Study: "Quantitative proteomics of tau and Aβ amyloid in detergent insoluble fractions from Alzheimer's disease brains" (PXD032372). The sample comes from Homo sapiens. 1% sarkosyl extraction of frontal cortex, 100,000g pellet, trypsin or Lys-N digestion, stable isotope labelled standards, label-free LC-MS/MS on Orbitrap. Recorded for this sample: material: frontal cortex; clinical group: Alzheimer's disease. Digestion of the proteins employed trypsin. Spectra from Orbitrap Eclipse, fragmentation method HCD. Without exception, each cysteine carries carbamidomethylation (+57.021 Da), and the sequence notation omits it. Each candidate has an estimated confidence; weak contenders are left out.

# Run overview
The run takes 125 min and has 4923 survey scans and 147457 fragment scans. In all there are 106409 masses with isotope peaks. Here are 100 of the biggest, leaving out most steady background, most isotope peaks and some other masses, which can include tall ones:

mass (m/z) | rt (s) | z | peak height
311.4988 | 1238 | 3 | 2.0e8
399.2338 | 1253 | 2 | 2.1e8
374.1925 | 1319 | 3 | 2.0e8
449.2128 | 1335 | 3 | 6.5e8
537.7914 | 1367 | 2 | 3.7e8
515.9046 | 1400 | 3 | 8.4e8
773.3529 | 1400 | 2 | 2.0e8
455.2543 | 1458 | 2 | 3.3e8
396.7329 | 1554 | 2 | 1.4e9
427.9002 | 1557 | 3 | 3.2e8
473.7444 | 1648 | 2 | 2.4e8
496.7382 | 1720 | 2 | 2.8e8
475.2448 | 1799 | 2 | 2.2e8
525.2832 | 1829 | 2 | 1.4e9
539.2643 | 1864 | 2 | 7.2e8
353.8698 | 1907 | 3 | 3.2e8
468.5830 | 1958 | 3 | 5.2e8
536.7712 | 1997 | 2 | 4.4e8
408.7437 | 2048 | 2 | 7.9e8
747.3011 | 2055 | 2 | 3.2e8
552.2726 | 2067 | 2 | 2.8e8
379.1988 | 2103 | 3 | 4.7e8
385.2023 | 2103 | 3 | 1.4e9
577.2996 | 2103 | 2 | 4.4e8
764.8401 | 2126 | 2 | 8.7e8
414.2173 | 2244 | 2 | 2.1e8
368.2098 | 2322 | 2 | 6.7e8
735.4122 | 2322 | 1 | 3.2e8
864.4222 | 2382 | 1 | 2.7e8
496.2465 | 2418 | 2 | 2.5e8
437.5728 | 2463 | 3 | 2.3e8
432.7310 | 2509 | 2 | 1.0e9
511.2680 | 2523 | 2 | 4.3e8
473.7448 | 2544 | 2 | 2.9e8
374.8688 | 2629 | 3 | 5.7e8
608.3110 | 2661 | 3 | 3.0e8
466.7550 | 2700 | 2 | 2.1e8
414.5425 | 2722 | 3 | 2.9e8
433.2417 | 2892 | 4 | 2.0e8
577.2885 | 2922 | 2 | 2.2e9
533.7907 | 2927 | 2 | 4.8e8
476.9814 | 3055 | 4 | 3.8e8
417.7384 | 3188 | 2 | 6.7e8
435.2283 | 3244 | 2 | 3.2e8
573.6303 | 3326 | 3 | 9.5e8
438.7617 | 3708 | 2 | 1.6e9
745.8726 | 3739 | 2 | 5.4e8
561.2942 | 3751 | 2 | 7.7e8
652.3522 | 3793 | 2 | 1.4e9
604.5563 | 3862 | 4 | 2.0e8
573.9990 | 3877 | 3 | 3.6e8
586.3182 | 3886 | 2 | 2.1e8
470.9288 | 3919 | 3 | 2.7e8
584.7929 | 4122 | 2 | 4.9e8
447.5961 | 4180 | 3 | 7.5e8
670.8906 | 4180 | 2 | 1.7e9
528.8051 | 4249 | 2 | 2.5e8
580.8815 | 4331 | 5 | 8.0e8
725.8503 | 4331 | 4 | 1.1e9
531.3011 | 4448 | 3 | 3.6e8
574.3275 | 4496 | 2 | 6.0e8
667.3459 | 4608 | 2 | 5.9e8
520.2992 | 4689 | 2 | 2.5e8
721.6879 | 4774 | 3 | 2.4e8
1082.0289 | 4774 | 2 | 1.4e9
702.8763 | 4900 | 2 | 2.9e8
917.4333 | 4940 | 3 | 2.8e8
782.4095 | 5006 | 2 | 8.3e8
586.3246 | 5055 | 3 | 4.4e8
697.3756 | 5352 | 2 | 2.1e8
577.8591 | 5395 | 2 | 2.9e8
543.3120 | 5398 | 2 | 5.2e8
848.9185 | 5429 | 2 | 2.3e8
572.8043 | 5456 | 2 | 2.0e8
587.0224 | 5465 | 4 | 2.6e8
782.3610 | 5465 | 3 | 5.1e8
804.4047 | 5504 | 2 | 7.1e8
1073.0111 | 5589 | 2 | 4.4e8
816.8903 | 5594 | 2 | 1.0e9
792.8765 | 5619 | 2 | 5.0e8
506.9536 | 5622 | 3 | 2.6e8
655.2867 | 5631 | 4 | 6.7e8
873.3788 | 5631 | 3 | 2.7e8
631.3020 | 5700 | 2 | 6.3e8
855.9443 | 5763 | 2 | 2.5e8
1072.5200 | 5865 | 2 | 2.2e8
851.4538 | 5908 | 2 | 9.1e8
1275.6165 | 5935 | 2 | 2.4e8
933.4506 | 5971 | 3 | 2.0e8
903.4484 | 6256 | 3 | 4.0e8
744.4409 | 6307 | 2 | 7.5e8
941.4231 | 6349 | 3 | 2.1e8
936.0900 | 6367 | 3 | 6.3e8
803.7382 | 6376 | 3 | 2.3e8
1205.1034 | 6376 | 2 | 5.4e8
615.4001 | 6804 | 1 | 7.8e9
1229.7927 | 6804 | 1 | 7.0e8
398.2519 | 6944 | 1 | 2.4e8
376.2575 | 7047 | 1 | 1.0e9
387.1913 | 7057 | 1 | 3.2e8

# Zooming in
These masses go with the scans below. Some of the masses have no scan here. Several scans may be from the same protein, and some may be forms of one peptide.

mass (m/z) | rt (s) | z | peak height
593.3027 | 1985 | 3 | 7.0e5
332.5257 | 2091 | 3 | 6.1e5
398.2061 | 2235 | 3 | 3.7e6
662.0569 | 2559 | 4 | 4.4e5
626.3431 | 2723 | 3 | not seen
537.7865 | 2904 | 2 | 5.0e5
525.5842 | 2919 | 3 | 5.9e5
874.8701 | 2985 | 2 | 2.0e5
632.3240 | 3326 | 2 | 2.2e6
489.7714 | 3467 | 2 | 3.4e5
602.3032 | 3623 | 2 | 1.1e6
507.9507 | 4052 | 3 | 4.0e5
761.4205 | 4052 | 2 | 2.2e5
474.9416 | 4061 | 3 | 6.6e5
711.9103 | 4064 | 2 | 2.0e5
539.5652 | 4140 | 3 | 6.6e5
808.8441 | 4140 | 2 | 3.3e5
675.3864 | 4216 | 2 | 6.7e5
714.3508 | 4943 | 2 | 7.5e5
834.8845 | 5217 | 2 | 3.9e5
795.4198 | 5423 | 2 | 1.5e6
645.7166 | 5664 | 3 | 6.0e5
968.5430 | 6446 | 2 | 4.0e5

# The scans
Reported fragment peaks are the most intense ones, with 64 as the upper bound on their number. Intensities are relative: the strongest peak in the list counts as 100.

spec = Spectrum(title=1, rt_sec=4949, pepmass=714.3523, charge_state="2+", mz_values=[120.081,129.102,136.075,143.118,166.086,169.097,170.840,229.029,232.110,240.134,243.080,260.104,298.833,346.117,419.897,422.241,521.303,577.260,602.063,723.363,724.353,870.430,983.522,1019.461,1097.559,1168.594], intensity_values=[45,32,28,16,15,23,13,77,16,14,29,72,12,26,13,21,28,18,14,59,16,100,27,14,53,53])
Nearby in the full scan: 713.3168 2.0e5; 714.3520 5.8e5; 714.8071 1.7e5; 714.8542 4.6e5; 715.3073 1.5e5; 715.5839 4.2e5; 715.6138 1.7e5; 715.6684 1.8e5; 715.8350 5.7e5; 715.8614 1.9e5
Leading candidate: VCANLFSDVQFK - secure, 99%
Protein: X-ray repair cross-complementing protein 6 (XRCC6, P12956)
Ion assignments: y3 422.241, y4 521.303, y6 723.363, y7 870.430, y8 983.522, y9 1097.559, y10 1168.594, b2 260.104, y1-H2O 129.102, a2 232.110, int. CAN 346.117, immonium F 120.081

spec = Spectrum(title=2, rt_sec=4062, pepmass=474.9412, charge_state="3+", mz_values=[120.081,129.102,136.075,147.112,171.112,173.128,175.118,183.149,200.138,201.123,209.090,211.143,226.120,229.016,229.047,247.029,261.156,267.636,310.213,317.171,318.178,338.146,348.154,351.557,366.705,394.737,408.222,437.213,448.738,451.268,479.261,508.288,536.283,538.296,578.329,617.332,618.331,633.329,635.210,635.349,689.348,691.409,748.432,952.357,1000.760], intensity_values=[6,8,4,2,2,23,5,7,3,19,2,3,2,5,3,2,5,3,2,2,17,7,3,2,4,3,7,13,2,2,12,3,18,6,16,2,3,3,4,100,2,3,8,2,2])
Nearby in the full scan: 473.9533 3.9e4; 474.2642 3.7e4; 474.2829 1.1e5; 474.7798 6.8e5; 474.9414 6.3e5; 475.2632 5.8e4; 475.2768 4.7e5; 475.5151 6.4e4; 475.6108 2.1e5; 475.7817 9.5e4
Leading candidate: AEHVVVPIVAFNK - secure, 99%
Protein: MORC family CW-type zinc finger protein 3 (MORC3, Q14149)
Ion assignments: y1 147.112, y2 261.156, y3 408.222, y4 479.261, y5 578.329, y6 691.409, y7 2+ 394.737, b3 338.146, b4 437.213, b5 536.283, b6 635.349, b6 2+ 318.178, b7 2+ 366.705, y1-H2O 129.102, b6-H2O 617.332, a5 508.288, int. VA 171.112, int. PI-CO 183.149, int. PI 211.143, int. VPI 310.213, immonium F 120.081

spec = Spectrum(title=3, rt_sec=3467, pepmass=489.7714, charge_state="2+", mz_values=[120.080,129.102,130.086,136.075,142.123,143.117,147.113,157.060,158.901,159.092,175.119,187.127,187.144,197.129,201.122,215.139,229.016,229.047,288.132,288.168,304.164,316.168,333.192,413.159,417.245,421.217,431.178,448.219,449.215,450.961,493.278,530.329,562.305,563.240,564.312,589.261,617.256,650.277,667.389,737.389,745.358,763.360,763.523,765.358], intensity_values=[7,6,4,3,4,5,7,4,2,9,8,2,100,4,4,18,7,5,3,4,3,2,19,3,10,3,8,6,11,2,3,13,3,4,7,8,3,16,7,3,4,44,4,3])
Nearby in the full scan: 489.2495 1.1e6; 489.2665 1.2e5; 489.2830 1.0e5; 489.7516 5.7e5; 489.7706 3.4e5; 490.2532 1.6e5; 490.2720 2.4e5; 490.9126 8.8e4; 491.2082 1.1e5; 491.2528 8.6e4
Leading candidate: (pyro)-QSIHILER - probable, 90%
Protein: Oxysterol-binding protein-related protein 6 (OSBPL6, Q9BZF3)
Ion assignments: y1 175.119, y2 304.164, y3 417.245, y4 530.329, y5 667.389, b4 449.215, a4 421.217

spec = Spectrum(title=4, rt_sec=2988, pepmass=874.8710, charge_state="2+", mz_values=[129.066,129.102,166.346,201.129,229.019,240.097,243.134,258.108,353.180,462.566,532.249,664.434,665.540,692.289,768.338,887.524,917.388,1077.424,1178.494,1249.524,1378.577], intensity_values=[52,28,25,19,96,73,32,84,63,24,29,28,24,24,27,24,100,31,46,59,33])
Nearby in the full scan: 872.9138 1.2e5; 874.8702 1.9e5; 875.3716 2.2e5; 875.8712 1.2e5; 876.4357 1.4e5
Leading candidate: EQLEATCPQCHQTF - secure, 99%
Protein: E3 ubiquitin-protein ligase RNF31 (RNF31, Q96EP0)
Ion assignments: y4 532.249, y5 692.289, y7 917.388, y8 1077.424, y9 1178.494, y10 1249.524, y11 1378.577, b2 258.108, b2-H2O 240.097, b3-H2O 353.180, int. LE 243.134

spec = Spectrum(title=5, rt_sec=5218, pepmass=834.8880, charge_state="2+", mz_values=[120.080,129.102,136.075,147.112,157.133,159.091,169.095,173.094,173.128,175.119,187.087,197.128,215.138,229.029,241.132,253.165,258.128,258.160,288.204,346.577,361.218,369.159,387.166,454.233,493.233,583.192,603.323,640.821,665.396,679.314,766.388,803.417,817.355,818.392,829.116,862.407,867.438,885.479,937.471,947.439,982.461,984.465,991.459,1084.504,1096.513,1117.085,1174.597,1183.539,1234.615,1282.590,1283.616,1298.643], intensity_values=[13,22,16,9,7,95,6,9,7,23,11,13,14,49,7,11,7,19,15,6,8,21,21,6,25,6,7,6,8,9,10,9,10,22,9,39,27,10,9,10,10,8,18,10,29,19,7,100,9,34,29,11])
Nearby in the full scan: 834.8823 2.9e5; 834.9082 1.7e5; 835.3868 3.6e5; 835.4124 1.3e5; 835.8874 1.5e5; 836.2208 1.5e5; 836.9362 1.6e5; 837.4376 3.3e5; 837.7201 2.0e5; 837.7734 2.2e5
Leading candidate: EAWVSNDTYWELR - secure, 99%
Protein: Oxysterol-binding protein-related protein 6 (OSBPL6, Q9BZF3)
Ion assignments: y1 175.119, y2 288.204, y4 603.323, y5 766.388, y6 867.438, y7 982.461, y8 1096.513, y9 1183.539, y10 1282.590, b3 387.166, b3-H2O 369.159, a2 173.094, immonium Y 136.075, immonium W 159.091

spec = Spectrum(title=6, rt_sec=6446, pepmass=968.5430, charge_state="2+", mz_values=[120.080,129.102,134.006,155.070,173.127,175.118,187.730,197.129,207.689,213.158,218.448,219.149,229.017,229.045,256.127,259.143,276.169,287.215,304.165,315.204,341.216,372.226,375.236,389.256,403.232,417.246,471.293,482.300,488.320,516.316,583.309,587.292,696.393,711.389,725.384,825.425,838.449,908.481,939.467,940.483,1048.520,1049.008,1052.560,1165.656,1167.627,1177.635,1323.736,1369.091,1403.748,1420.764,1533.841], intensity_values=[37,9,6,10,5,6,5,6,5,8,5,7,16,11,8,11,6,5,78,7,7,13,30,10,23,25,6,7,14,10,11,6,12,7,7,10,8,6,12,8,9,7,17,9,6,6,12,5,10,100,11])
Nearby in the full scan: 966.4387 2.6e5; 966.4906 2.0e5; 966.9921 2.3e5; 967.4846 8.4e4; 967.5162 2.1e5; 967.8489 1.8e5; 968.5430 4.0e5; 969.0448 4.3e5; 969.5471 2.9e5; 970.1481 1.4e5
Leading candidate: VGFVLPSAIINEISFTTK - secure, 99%
Protein: Keratin-like protein KRT222 (KRT222, Q8N1A0) (or a close relative)
Ion assignments: y5 583.309, y6 696.393, y7 825.425, y8 939.467, y9 1052.560, y10 1165.656, y12 1323.736, y13 1420.764, y14 1533.841, b3 304.165, b4 403.232, b5 516.316, y13-NH3 1403.748, a2 129.102, a3 276.169, a4 375.236, a5 488.320, int. VL 213.158, int. PSA 256.127, int. IIN 341.216, int. GFVL 417.246, int. PSAII 482.300, immonium F 120.080

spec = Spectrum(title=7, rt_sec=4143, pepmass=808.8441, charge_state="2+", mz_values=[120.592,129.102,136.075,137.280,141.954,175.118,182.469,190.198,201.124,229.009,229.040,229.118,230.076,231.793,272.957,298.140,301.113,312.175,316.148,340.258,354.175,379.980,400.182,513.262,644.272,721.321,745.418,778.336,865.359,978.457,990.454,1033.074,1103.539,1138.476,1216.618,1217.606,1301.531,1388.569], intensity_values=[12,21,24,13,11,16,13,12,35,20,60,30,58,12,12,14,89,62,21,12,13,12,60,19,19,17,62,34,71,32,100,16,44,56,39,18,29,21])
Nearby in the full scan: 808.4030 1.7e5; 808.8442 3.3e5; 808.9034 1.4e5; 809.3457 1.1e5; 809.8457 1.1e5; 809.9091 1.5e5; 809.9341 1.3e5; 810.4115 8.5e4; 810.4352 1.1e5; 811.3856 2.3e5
Leading candidate: DLSYCLSGMYDHR - secure, 99%
Protein: Heterogeneous nuclear ribonucleoprotein F (HNRNPF, P52597)
Ion assignments: y1 175.118, y2 312.175, y5 721.321, y6 778.336, y7 865.359, y8 978.457, y9 1138.476, y10 1301.531, y11 1388.569, b2 229.118, b3 316.148, b3-H2O 298.140, a2 201.124, immonium Y 136.075
Probably co-isolated: NDAVILPSCVEAEAK, 2+, precursor 808.40. Ions: b2 230.076, b3 301.113, b4 400.182, b5 513.262, y9 990.454, y10 1103.539, y11 1216.618

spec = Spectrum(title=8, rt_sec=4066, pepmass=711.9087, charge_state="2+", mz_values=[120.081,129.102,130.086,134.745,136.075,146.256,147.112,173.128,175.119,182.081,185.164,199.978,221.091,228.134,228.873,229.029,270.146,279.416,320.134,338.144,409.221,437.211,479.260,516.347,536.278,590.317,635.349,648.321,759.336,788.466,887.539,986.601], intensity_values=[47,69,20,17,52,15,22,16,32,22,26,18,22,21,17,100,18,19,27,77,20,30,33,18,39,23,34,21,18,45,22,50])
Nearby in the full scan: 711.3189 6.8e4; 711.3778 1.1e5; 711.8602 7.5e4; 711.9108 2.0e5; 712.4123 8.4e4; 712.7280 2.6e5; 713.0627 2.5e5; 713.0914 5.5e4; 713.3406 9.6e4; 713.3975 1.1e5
Same neutral mass as scan 2, at another charge and at about the same time. Recurring here: scan 2's b3, b4, b5, b6, y1 and y4.
Leading candidate: AEHVVVPIVAFNK - secure, 99%
Protein: MORC family CW-type zinc finger protein 3 (MORC3, Q14149)
Ion assignments: y1 147.112, y4 479.260, y7 788.466, y8 887.539, y9 986.601, b3 338.144, b4 437.211, b5 536.278, b6 635.349, y1-H2O 129.102, y1-NH3 130.086, b3-H2O 320.134, a4 409.221, immonium F 120.081

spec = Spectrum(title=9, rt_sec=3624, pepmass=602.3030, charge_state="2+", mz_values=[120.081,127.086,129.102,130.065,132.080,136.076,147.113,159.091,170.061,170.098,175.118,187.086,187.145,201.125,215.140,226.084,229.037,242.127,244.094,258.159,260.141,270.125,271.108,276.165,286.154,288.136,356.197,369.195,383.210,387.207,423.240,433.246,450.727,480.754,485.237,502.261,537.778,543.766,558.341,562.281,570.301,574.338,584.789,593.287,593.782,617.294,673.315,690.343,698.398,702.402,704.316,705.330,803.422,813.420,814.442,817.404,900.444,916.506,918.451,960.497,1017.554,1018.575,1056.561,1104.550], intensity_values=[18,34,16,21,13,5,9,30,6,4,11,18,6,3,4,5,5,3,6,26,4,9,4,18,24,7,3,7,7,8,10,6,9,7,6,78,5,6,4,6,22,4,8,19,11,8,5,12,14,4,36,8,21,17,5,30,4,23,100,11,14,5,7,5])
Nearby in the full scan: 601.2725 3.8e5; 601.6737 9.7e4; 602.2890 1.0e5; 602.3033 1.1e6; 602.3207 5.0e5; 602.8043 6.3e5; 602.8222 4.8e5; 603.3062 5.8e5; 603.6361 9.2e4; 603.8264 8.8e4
Leading candidate: VWTLSDPETR - secure, 99%
Protein: WD repeat-containing protein 1 (WDR1, O75083)
Ion assignments: y1 175.118, y2 276.165, y4 502.261, y5 617.294, y6 704.316, y7 817.404, y8 918.451, y9 1104.550, b2 286.154, b3 387.207, y4-NH3 485.237, y8-H2O 900.444, y8-H2O 2+ 450.727, y9-H2O 2+ 543.766, b3-H2O 369.195, a2 258.159, p-H2O 2+ 593.287, p-NH3 2+ 593.782, int. TL-CO 187.145, int. TL 215.140, int. WT-CO 260.141, int. WT-H2O 270.125, int. WT 288.136, immonium W 159.091

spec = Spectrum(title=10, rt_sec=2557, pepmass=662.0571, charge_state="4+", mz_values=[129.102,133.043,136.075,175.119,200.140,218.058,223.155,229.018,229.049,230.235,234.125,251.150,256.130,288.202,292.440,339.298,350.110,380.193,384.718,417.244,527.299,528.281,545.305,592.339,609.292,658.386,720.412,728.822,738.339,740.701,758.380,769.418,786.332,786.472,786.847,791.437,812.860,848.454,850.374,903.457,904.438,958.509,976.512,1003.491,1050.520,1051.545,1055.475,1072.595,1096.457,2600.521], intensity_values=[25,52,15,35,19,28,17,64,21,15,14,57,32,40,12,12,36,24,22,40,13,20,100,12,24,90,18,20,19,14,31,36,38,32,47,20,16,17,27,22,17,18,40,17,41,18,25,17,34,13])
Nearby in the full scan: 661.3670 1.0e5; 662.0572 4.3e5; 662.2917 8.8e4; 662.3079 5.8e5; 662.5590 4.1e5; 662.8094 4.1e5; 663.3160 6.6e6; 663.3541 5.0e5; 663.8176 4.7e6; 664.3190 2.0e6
Leading candidate: IHETQETTDKSADDAGCQLQELR - secure, 99%
Protein: MORC family CW-type zinc finger protein 3 (MORC3, Q14149)
Ion assignments: y1 175.119, y2 288.202, y3 417.244, y4 545.305, y5 658.386, y8 1003.491, b2 251.150, b3 380.193, b5 609.292, b6 738.339, b9 1055.475, b13 2+ 728.822, b14 2+ 786.332, b16 2+ 850.374, y4-H2O 527.299, y4-NH3 528.281, y6-NH3 769.418, y6-H2O 2+ 384.718, b15-H2O 2+ 812.860, a2 223.155, int. GC 218.058, immonium C(cam) 133.043

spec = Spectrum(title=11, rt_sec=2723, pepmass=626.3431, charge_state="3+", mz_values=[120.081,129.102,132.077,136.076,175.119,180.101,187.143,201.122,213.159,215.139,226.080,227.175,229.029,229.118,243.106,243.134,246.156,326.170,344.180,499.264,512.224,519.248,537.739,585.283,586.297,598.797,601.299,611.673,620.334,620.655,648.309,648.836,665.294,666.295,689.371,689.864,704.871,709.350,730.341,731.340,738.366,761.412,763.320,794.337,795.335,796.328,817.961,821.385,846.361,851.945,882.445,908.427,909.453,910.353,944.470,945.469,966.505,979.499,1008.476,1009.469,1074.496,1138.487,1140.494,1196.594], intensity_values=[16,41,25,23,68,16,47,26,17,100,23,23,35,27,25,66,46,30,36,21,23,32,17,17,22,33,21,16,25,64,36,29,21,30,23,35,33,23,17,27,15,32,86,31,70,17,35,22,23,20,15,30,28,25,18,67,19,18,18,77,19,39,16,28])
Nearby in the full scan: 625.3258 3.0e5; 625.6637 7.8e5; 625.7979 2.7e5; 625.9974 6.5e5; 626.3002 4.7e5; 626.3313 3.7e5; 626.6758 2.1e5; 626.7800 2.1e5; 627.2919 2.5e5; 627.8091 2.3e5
Leading candidate: NQLLLVTEEKENYKR - secure, 99%
Protein: MORC family CW-type zinc finger protein 3 (MORC3, Q14149)
Ion assignments: y1 175.119, y5 709.350, y7 966.505, y9 1196.594, y9 2+ 598.797, y11 2+ 704.871, y12 2+ 761.412, y13 2+ 817.961, b2 243.106, b14 2+ 851.945, b2-NH3 226.080, p-H2O 3+ 620.334, p-NH3 3+ 620.655, immonium Y 136.076

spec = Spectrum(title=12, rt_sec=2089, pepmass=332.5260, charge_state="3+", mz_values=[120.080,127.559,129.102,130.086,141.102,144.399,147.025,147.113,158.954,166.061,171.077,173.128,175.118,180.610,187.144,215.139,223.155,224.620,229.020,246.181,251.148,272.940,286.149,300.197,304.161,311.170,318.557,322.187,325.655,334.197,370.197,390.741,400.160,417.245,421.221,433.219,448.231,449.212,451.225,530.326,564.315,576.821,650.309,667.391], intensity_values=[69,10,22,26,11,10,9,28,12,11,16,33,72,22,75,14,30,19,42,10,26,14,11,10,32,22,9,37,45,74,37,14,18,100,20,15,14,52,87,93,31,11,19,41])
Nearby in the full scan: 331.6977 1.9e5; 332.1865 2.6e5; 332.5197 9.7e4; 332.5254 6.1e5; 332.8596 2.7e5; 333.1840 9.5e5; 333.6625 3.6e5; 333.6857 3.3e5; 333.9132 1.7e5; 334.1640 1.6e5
Against scan 3, this peptide measures about 17.03 Da heavier. The peaks in common include that scan's y1, y2, y3, y4 and y5.
Leading candidate: QSIHILER - secure, 99%
Protein: Oxysterol-binding protein-related protein 6 (OSBPL6, Q9BZF3)
Ion assignments: y1 175.118, y2 304.161, y3 417.245, y4 530.326, y5 667.391, y5 2+ 334.197, y6 2+ 390.741, y2-H2O 286.149, b3-H2O 311.170, b4-H2O 448.231, b4-NH3 449.212, b4-H2O 2+ 224.620

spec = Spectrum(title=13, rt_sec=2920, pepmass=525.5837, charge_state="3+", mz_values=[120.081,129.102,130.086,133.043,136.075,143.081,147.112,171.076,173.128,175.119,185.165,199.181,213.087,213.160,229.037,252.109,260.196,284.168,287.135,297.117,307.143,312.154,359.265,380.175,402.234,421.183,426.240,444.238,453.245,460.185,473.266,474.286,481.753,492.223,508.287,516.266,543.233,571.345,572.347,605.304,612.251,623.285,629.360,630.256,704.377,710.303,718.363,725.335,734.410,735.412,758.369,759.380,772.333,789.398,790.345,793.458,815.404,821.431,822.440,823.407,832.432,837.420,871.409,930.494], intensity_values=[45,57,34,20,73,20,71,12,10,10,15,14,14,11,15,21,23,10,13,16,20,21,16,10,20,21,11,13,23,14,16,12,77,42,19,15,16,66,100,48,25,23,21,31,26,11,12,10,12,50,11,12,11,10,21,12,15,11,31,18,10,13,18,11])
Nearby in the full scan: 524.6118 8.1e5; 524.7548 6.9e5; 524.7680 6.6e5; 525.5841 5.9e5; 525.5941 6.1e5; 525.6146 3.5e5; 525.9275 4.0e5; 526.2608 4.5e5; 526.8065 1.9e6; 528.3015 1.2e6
Leading candidate: WHEGLYCGVAPSAK - secure, 99%
Protein: Oxysterol-binding protein-related protein 6 (OSBPL6, Q9BZF3)
Ion assignments: y1 147.112, y4 402.234, y5 473.266, y6 572.347, y7 629.360, y8 789.398, b5 623.285, b5 2+ 312.154, y1-H2O 129.102, y1-NH3 130.086, immonium C(cam) 133.043, immonium Y 136.075
Probably co-isolated: NHQYSLQVLANCK, 3+, precursor 525.59. Ions: b2 252.109, y2 307.143, y3 421.183, y4 492.223, b4 543.233, y5 605.304, y6 704.377, y7 832.432, b7 871.409

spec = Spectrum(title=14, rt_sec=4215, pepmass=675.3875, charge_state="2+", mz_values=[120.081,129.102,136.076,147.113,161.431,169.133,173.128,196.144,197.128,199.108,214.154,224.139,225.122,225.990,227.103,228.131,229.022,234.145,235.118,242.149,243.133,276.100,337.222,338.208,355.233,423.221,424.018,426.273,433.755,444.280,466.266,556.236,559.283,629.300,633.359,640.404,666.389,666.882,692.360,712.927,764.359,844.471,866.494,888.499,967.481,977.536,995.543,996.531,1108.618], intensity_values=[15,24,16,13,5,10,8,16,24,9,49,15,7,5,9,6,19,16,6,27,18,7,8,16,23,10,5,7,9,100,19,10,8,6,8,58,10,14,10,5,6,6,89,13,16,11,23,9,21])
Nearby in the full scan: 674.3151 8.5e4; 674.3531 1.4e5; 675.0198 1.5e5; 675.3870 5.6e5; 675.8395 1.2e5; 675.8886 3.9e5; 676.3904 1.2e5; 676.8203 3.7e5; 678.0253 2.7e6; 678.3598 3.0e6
Leading candidate: QLLEPEPVPLSK - secure, 99%
Protein: Oxysterol-binding protein-related protein 6 (OSBPL6, Q9BZF3)
Ion assignments: y1 147.113, y2 234.145, y4 444.280, y6 640.404, y8 866.494, y8 2+ 433.755, y9 995.543, y10 1108.618, b2 242.149, b3 355.233, y1-H2O 129.102, y4-H2O 426.273, y9-H2O 977.536, b2-H2O 224.139, b2-NH3 225.122, b3-H2O 337.222, b3-NH3 338.208, b4-H2O 466.266, b6-H2O 692.360, a2 214.154, p-H2O 2+ 666.389, p-NH3 2+ 666.882, int. PV-CO 169.133, int. PV 197.128, int. EP-CO 199.108, int. EP 227.103, int. LE 243.133, int. PEPV 423.221, int. PEPVPL 633.359

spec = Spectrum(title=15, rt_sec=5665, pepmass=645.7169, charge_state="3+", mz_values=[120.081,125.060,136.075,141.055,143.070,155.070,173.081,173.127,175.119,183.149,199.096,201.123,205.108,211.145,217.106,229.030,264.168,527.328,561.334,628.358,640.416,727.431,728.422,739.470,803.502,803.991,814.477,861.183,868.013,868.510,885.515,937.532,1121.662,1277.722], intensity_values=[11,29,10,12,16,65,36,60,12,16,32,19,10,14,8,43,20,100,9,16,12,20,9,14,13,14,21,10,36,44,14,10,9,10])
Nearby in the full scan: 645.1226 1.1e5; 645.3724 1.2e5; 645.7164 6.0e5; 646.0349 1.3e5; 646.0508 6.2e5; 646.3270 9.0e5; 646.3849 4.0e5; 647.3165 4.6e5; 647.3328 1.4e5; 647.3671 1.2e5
Leading candidate: SLEQLRPLLASSLPLAAR - secure, 99%
Protein: E3 ubiquitin-protein ligase RNF31 (RNF31, Q96EP0)
Ion assignments: y1 175.119, y5 527.328, y5 2+ 264.168, y6 640.416, y8 814.477, y9 885.515, y14 2+ 739.470, y15 2+ 803.502, y16 2+ 868.013, b2 201.123, b8 937.532, b10 1121.662, b10 2+ 561.334, b12-H2O 1277.722, a2 173.127, int. PL-CO 183.149, int. PL 211.145, y16 2+ M+1 868.510

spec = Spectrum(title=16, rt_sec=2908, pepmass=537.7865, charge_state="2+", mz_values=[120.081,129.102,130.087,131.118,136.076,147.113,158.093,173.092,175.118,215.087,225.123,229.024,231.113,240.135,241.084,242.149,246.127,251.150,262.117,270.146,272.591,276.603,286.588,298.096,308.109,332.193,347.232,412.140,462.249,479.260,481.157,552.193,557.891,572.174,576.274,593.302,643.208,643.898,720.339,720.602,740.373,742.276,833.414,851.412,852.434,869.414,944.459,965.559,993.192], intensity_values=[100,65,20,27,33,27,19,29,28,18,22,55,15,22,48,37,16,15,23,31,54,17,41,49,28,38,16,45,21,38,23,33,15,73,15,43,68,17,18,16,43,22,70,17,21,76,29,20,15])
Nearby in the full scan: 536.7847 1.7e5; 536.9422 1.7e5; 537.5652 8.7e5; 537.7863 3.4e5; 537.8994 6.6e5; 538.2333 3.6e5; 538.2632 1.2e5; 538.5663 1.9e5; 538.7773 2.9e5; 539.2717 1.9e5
Leading candidate: IQLEEDISK - secure, 99%
Protein: Keratin-like protein KRT222 (KRT222, Q8N1A0) (or a close relative)
Ion assignments: y1 147.113, y3 347.232, y4 462.249, y6 720.339, y7 833.414, b2 242.149, y1-H2O 129.102, y1-NH3 130.087, y8-NH3 944.459, b2-NH3 225.123

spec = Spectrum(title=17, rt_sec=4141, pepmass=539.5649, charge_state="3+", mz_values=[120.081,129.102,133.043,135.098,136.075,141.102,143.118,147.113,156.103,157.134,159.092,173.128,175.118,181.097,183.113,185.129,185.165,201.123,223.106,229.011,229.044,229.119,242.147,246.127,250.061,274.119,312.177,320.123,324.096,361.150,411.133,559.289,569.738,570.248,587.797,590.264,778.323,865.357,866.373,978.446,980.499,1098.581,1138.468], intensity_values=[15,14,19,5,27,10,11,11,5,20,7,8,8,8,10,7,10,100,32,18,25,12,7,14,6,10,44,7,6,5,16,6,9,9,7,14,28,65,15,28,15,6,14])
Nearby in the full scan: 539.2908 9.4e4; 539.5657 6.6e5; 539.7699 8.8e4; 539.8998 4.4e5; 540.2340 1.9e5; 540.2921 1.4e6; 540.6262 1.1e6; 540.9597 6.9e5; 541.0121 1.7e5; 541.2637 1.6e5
Same neutral mass as scan 7, at another charge and at about the same time. The peaks in common include that scan's b2, y1, y2, y6, y7, y8 and y9.
Leading candidate: DLSYCLSGMYDHR - secure, 99%
Protein: Heterogeneous nuclear ribonucleoprotein F (HNRNPF, P52597)
Ion assignments: y1 175.118, y2 312.177, y4 590.264, y5 2+ 361.150, y6 778.323, y7 865.357, y8 978.446, y9 1138.468, y9 2+ 569.738, b2 229.119, a2 201.123, int. CL-CO 246.127, int. CL 274.119, int. SYC 411.133, immonium C(cam) 133.043, immonium Y 136.075

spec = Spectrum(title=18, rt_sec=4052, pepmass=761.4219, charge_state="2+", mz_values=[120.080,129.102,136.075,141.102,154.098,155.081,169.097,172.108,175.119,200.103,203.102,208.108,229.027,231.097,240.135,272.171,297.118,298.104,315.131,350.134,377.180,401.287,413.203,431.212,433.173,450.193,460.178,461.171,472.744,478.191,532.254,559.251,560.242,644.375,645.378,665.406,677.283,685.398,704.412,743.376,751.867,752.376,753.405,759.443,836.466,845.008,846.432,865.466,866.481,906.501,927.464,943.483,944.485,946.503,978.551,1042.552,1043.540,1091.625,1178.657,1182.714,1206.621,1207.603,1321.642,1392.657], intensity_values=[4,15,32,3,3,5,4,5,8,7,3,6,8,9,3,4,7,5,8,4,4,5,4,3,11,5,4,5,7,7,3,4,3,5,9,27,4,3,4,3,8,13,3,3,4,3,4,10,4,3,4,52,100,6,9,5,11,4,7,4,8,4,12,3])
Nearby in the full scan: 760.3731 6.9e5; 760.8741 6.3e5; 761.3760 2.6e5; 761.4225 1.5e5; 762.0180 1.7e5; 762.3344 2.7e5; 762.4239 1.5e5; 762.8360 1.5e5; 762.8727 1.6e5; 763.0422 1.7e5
Leading candidate: TELSLLLQNTHPR - probable, 90%
Protein: E3 ubiquitin-protein ligase RNF31 (RNF31, Q96EP0)
Ion assignments: y1 175.119, y2 272.171, y6 752.376, y7 865.466, y8 978.551, y9 1091.625, y10 1178.657, b2 231.097, b4 431.212, b4-H2O 413.203, a2 203.102
Probably co-isolated: QADYVPSDQDLLR, 2+, precursor 760.37. Ions: b2 200.103, b3 315.131, y3 401.287, b4 478.191, y5 644.375, y7 846.432, y8 943.483, y9 1042.552

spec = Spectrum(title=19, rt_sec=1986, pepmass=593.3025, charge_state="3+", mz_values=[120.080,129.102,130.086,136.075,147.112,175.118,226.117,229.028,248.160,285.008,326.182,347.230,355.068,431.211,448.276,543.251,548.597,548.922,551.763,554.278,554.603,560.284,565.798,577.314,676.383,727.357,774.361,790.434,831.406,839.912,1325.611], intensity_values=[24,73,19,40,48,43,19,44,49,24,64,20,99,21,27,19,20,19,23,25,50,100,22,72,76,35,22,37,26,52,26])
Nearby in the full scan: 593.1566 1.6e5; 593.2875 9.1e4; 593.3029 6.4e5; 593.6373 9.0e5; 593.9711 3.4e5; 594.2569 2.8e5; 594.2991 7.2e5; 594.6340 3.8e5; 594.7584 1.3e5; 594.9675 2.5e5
Leading candidate: VPQKYENENVETVTK - secure, 99%
Protein: Keratin-like protein KRT222 (KRT222, Q8N1A0) (or a close relative)
Ion assignments: y1 147.112, y2 248.160, y3 347.230, y4 448.276, y5 577.314, y6 676.383, y7 790.434, y11 1325.611, y12 2+ 727.357, y14 2+ 839.912, b9 2+ 551.763, y1-H2O 129.102, y1-NH3 130.086, y5-NH3 560.284, y14-NH3 2+ 831.406, b9-NH3 2+ 543.251, int. PQ 226.117, int. ETVT 431.211, immonium Y 136.075

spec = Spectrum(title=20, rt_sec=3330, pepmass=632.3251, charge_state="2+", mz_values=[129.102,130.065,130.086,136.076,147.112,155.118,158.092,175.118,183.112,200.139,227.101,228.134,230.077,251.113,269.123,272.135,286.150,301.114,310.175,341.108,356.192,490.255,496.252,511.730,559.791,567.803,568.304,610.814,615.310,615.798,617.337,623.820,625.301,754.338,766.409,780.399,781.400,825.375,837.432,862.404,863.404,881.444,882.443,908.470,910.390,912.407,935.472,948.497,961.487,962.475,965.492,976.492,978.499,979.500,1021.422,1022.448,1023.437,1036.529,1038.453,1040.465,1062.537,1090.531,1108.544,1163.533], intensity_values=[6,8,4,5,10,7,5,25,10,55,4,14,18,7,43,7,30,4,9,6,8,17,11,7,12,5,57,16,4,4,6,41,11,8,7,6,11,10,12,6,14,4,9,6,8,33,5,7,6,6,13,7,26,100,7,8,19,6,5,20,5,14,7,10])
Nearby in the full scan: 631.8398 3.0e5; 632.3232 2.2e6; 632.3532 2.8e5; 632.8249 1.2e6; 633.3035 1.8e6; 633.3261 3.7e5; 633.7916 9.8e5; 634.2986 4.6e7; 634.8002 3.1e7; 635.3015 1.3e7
Leading candidate: KAAEFNSNLNR - probable, 90%
Protein: PHD finger protein 10 (PHF10, Q8WUB8)
Ion assignments: y1 175.118, b2 200.139, b8 862.404, y1-NH3 158.092, y2-NH3 272.135, b2-NH3 183.112, p-NH3 2+ 623.820
Probably co-isolated: DNAGAATEEFIK, 2+, precursor 633.30. Ions: y1 147.112, b2 230.077, b3 301.114, y7 837.432, y8 908.470, y9 965.492, y10 1036.529

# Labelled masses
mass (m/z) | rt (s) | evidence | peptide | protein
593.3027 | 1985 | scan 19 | VPQKYENENVETVTK | KRT222 (or a close relative)
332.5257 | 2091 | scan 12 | QSIHILER | OSBPL6
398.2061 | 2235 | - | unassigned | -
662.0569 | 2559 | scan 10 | IHETQETTDKSADDAGCQLQELR | MORC3
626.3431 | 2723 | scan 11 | NQLLLVTEEKENYKR | MORC3
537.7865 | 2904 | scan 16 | IQLEEDISK | KRT222 (or a close relative)
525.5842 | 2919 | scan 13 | WHEGLYCGVAPSAK | OSBPL6
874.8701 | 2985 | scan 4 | EQLEATCPQCHQTF | RNF31
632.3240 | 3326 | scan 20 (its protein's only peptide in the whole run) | KAAEFNSNLNR | PHF10 (rests on one peptide)
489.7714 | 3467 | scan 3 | (pyro)-QSIHILER | OSBPL6
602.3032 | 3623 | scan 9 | VWTLSDPETR | WDR1
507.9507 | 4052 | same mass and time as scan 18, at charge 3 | TELSLLLQNTHPR | RNF31
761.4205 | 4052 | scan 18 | TELSLLLQNTHPR | RNF31
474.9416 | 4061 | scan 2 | AEHVVVPIVAFNK | MORC3
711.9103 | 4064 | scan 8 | AEHVVVPIVAFNK | MORC3
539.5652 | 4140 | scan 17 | DLSYCLSGMYDHR | HNRNPF
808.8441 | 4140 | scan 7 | DLSYCLSGMYDHR | HNRNPF
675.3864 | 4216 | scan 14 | QLLEPEPVPLSK | OSBPL6
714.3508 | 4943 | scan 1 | VCANLFSDVQFK | XRCC6
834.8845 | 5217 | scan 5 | EAWVSNDTYWELR | OSBPL6
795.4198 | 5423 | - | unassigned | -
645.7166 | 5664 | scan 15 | SLEQLRPLLASSLPLAAR | RNF31
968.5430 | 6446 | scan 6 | VGFVLPSAIINEISFTTK | KRT222 (or a close relative)

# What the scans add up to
- Scans 2, 8, 10 and 11: 3 peptides of MORC family CW-type zinc finger protein 3 (MORC3, Q14149). These scans cover residues 140-152 and 678-715 of its 939 residues.
- Scans 3, 5, 12, 13 and 14: 4 peptides of Oxysterol-binding protein-related protein 6 (OSBPL6, Q9BZF3). These scans cover residues 34-41, 54-65, 797-810 and 908-920 of its 934 residues.
- Scans 4, 15 and 18: 3 peptides of E3 ubiquitin-protein ligase RNF31 (RNF31, Q96EP0). These scans cover residues 30-47, 158-170 and 811-824 of its 1072 residues.
- Scans 6, 16 and 19: 3 peptides of Keratin-like protein KRT222 (KRT222, Q8N1A0). These scans cover residues 31-39 and 168-200 of its 295 residues.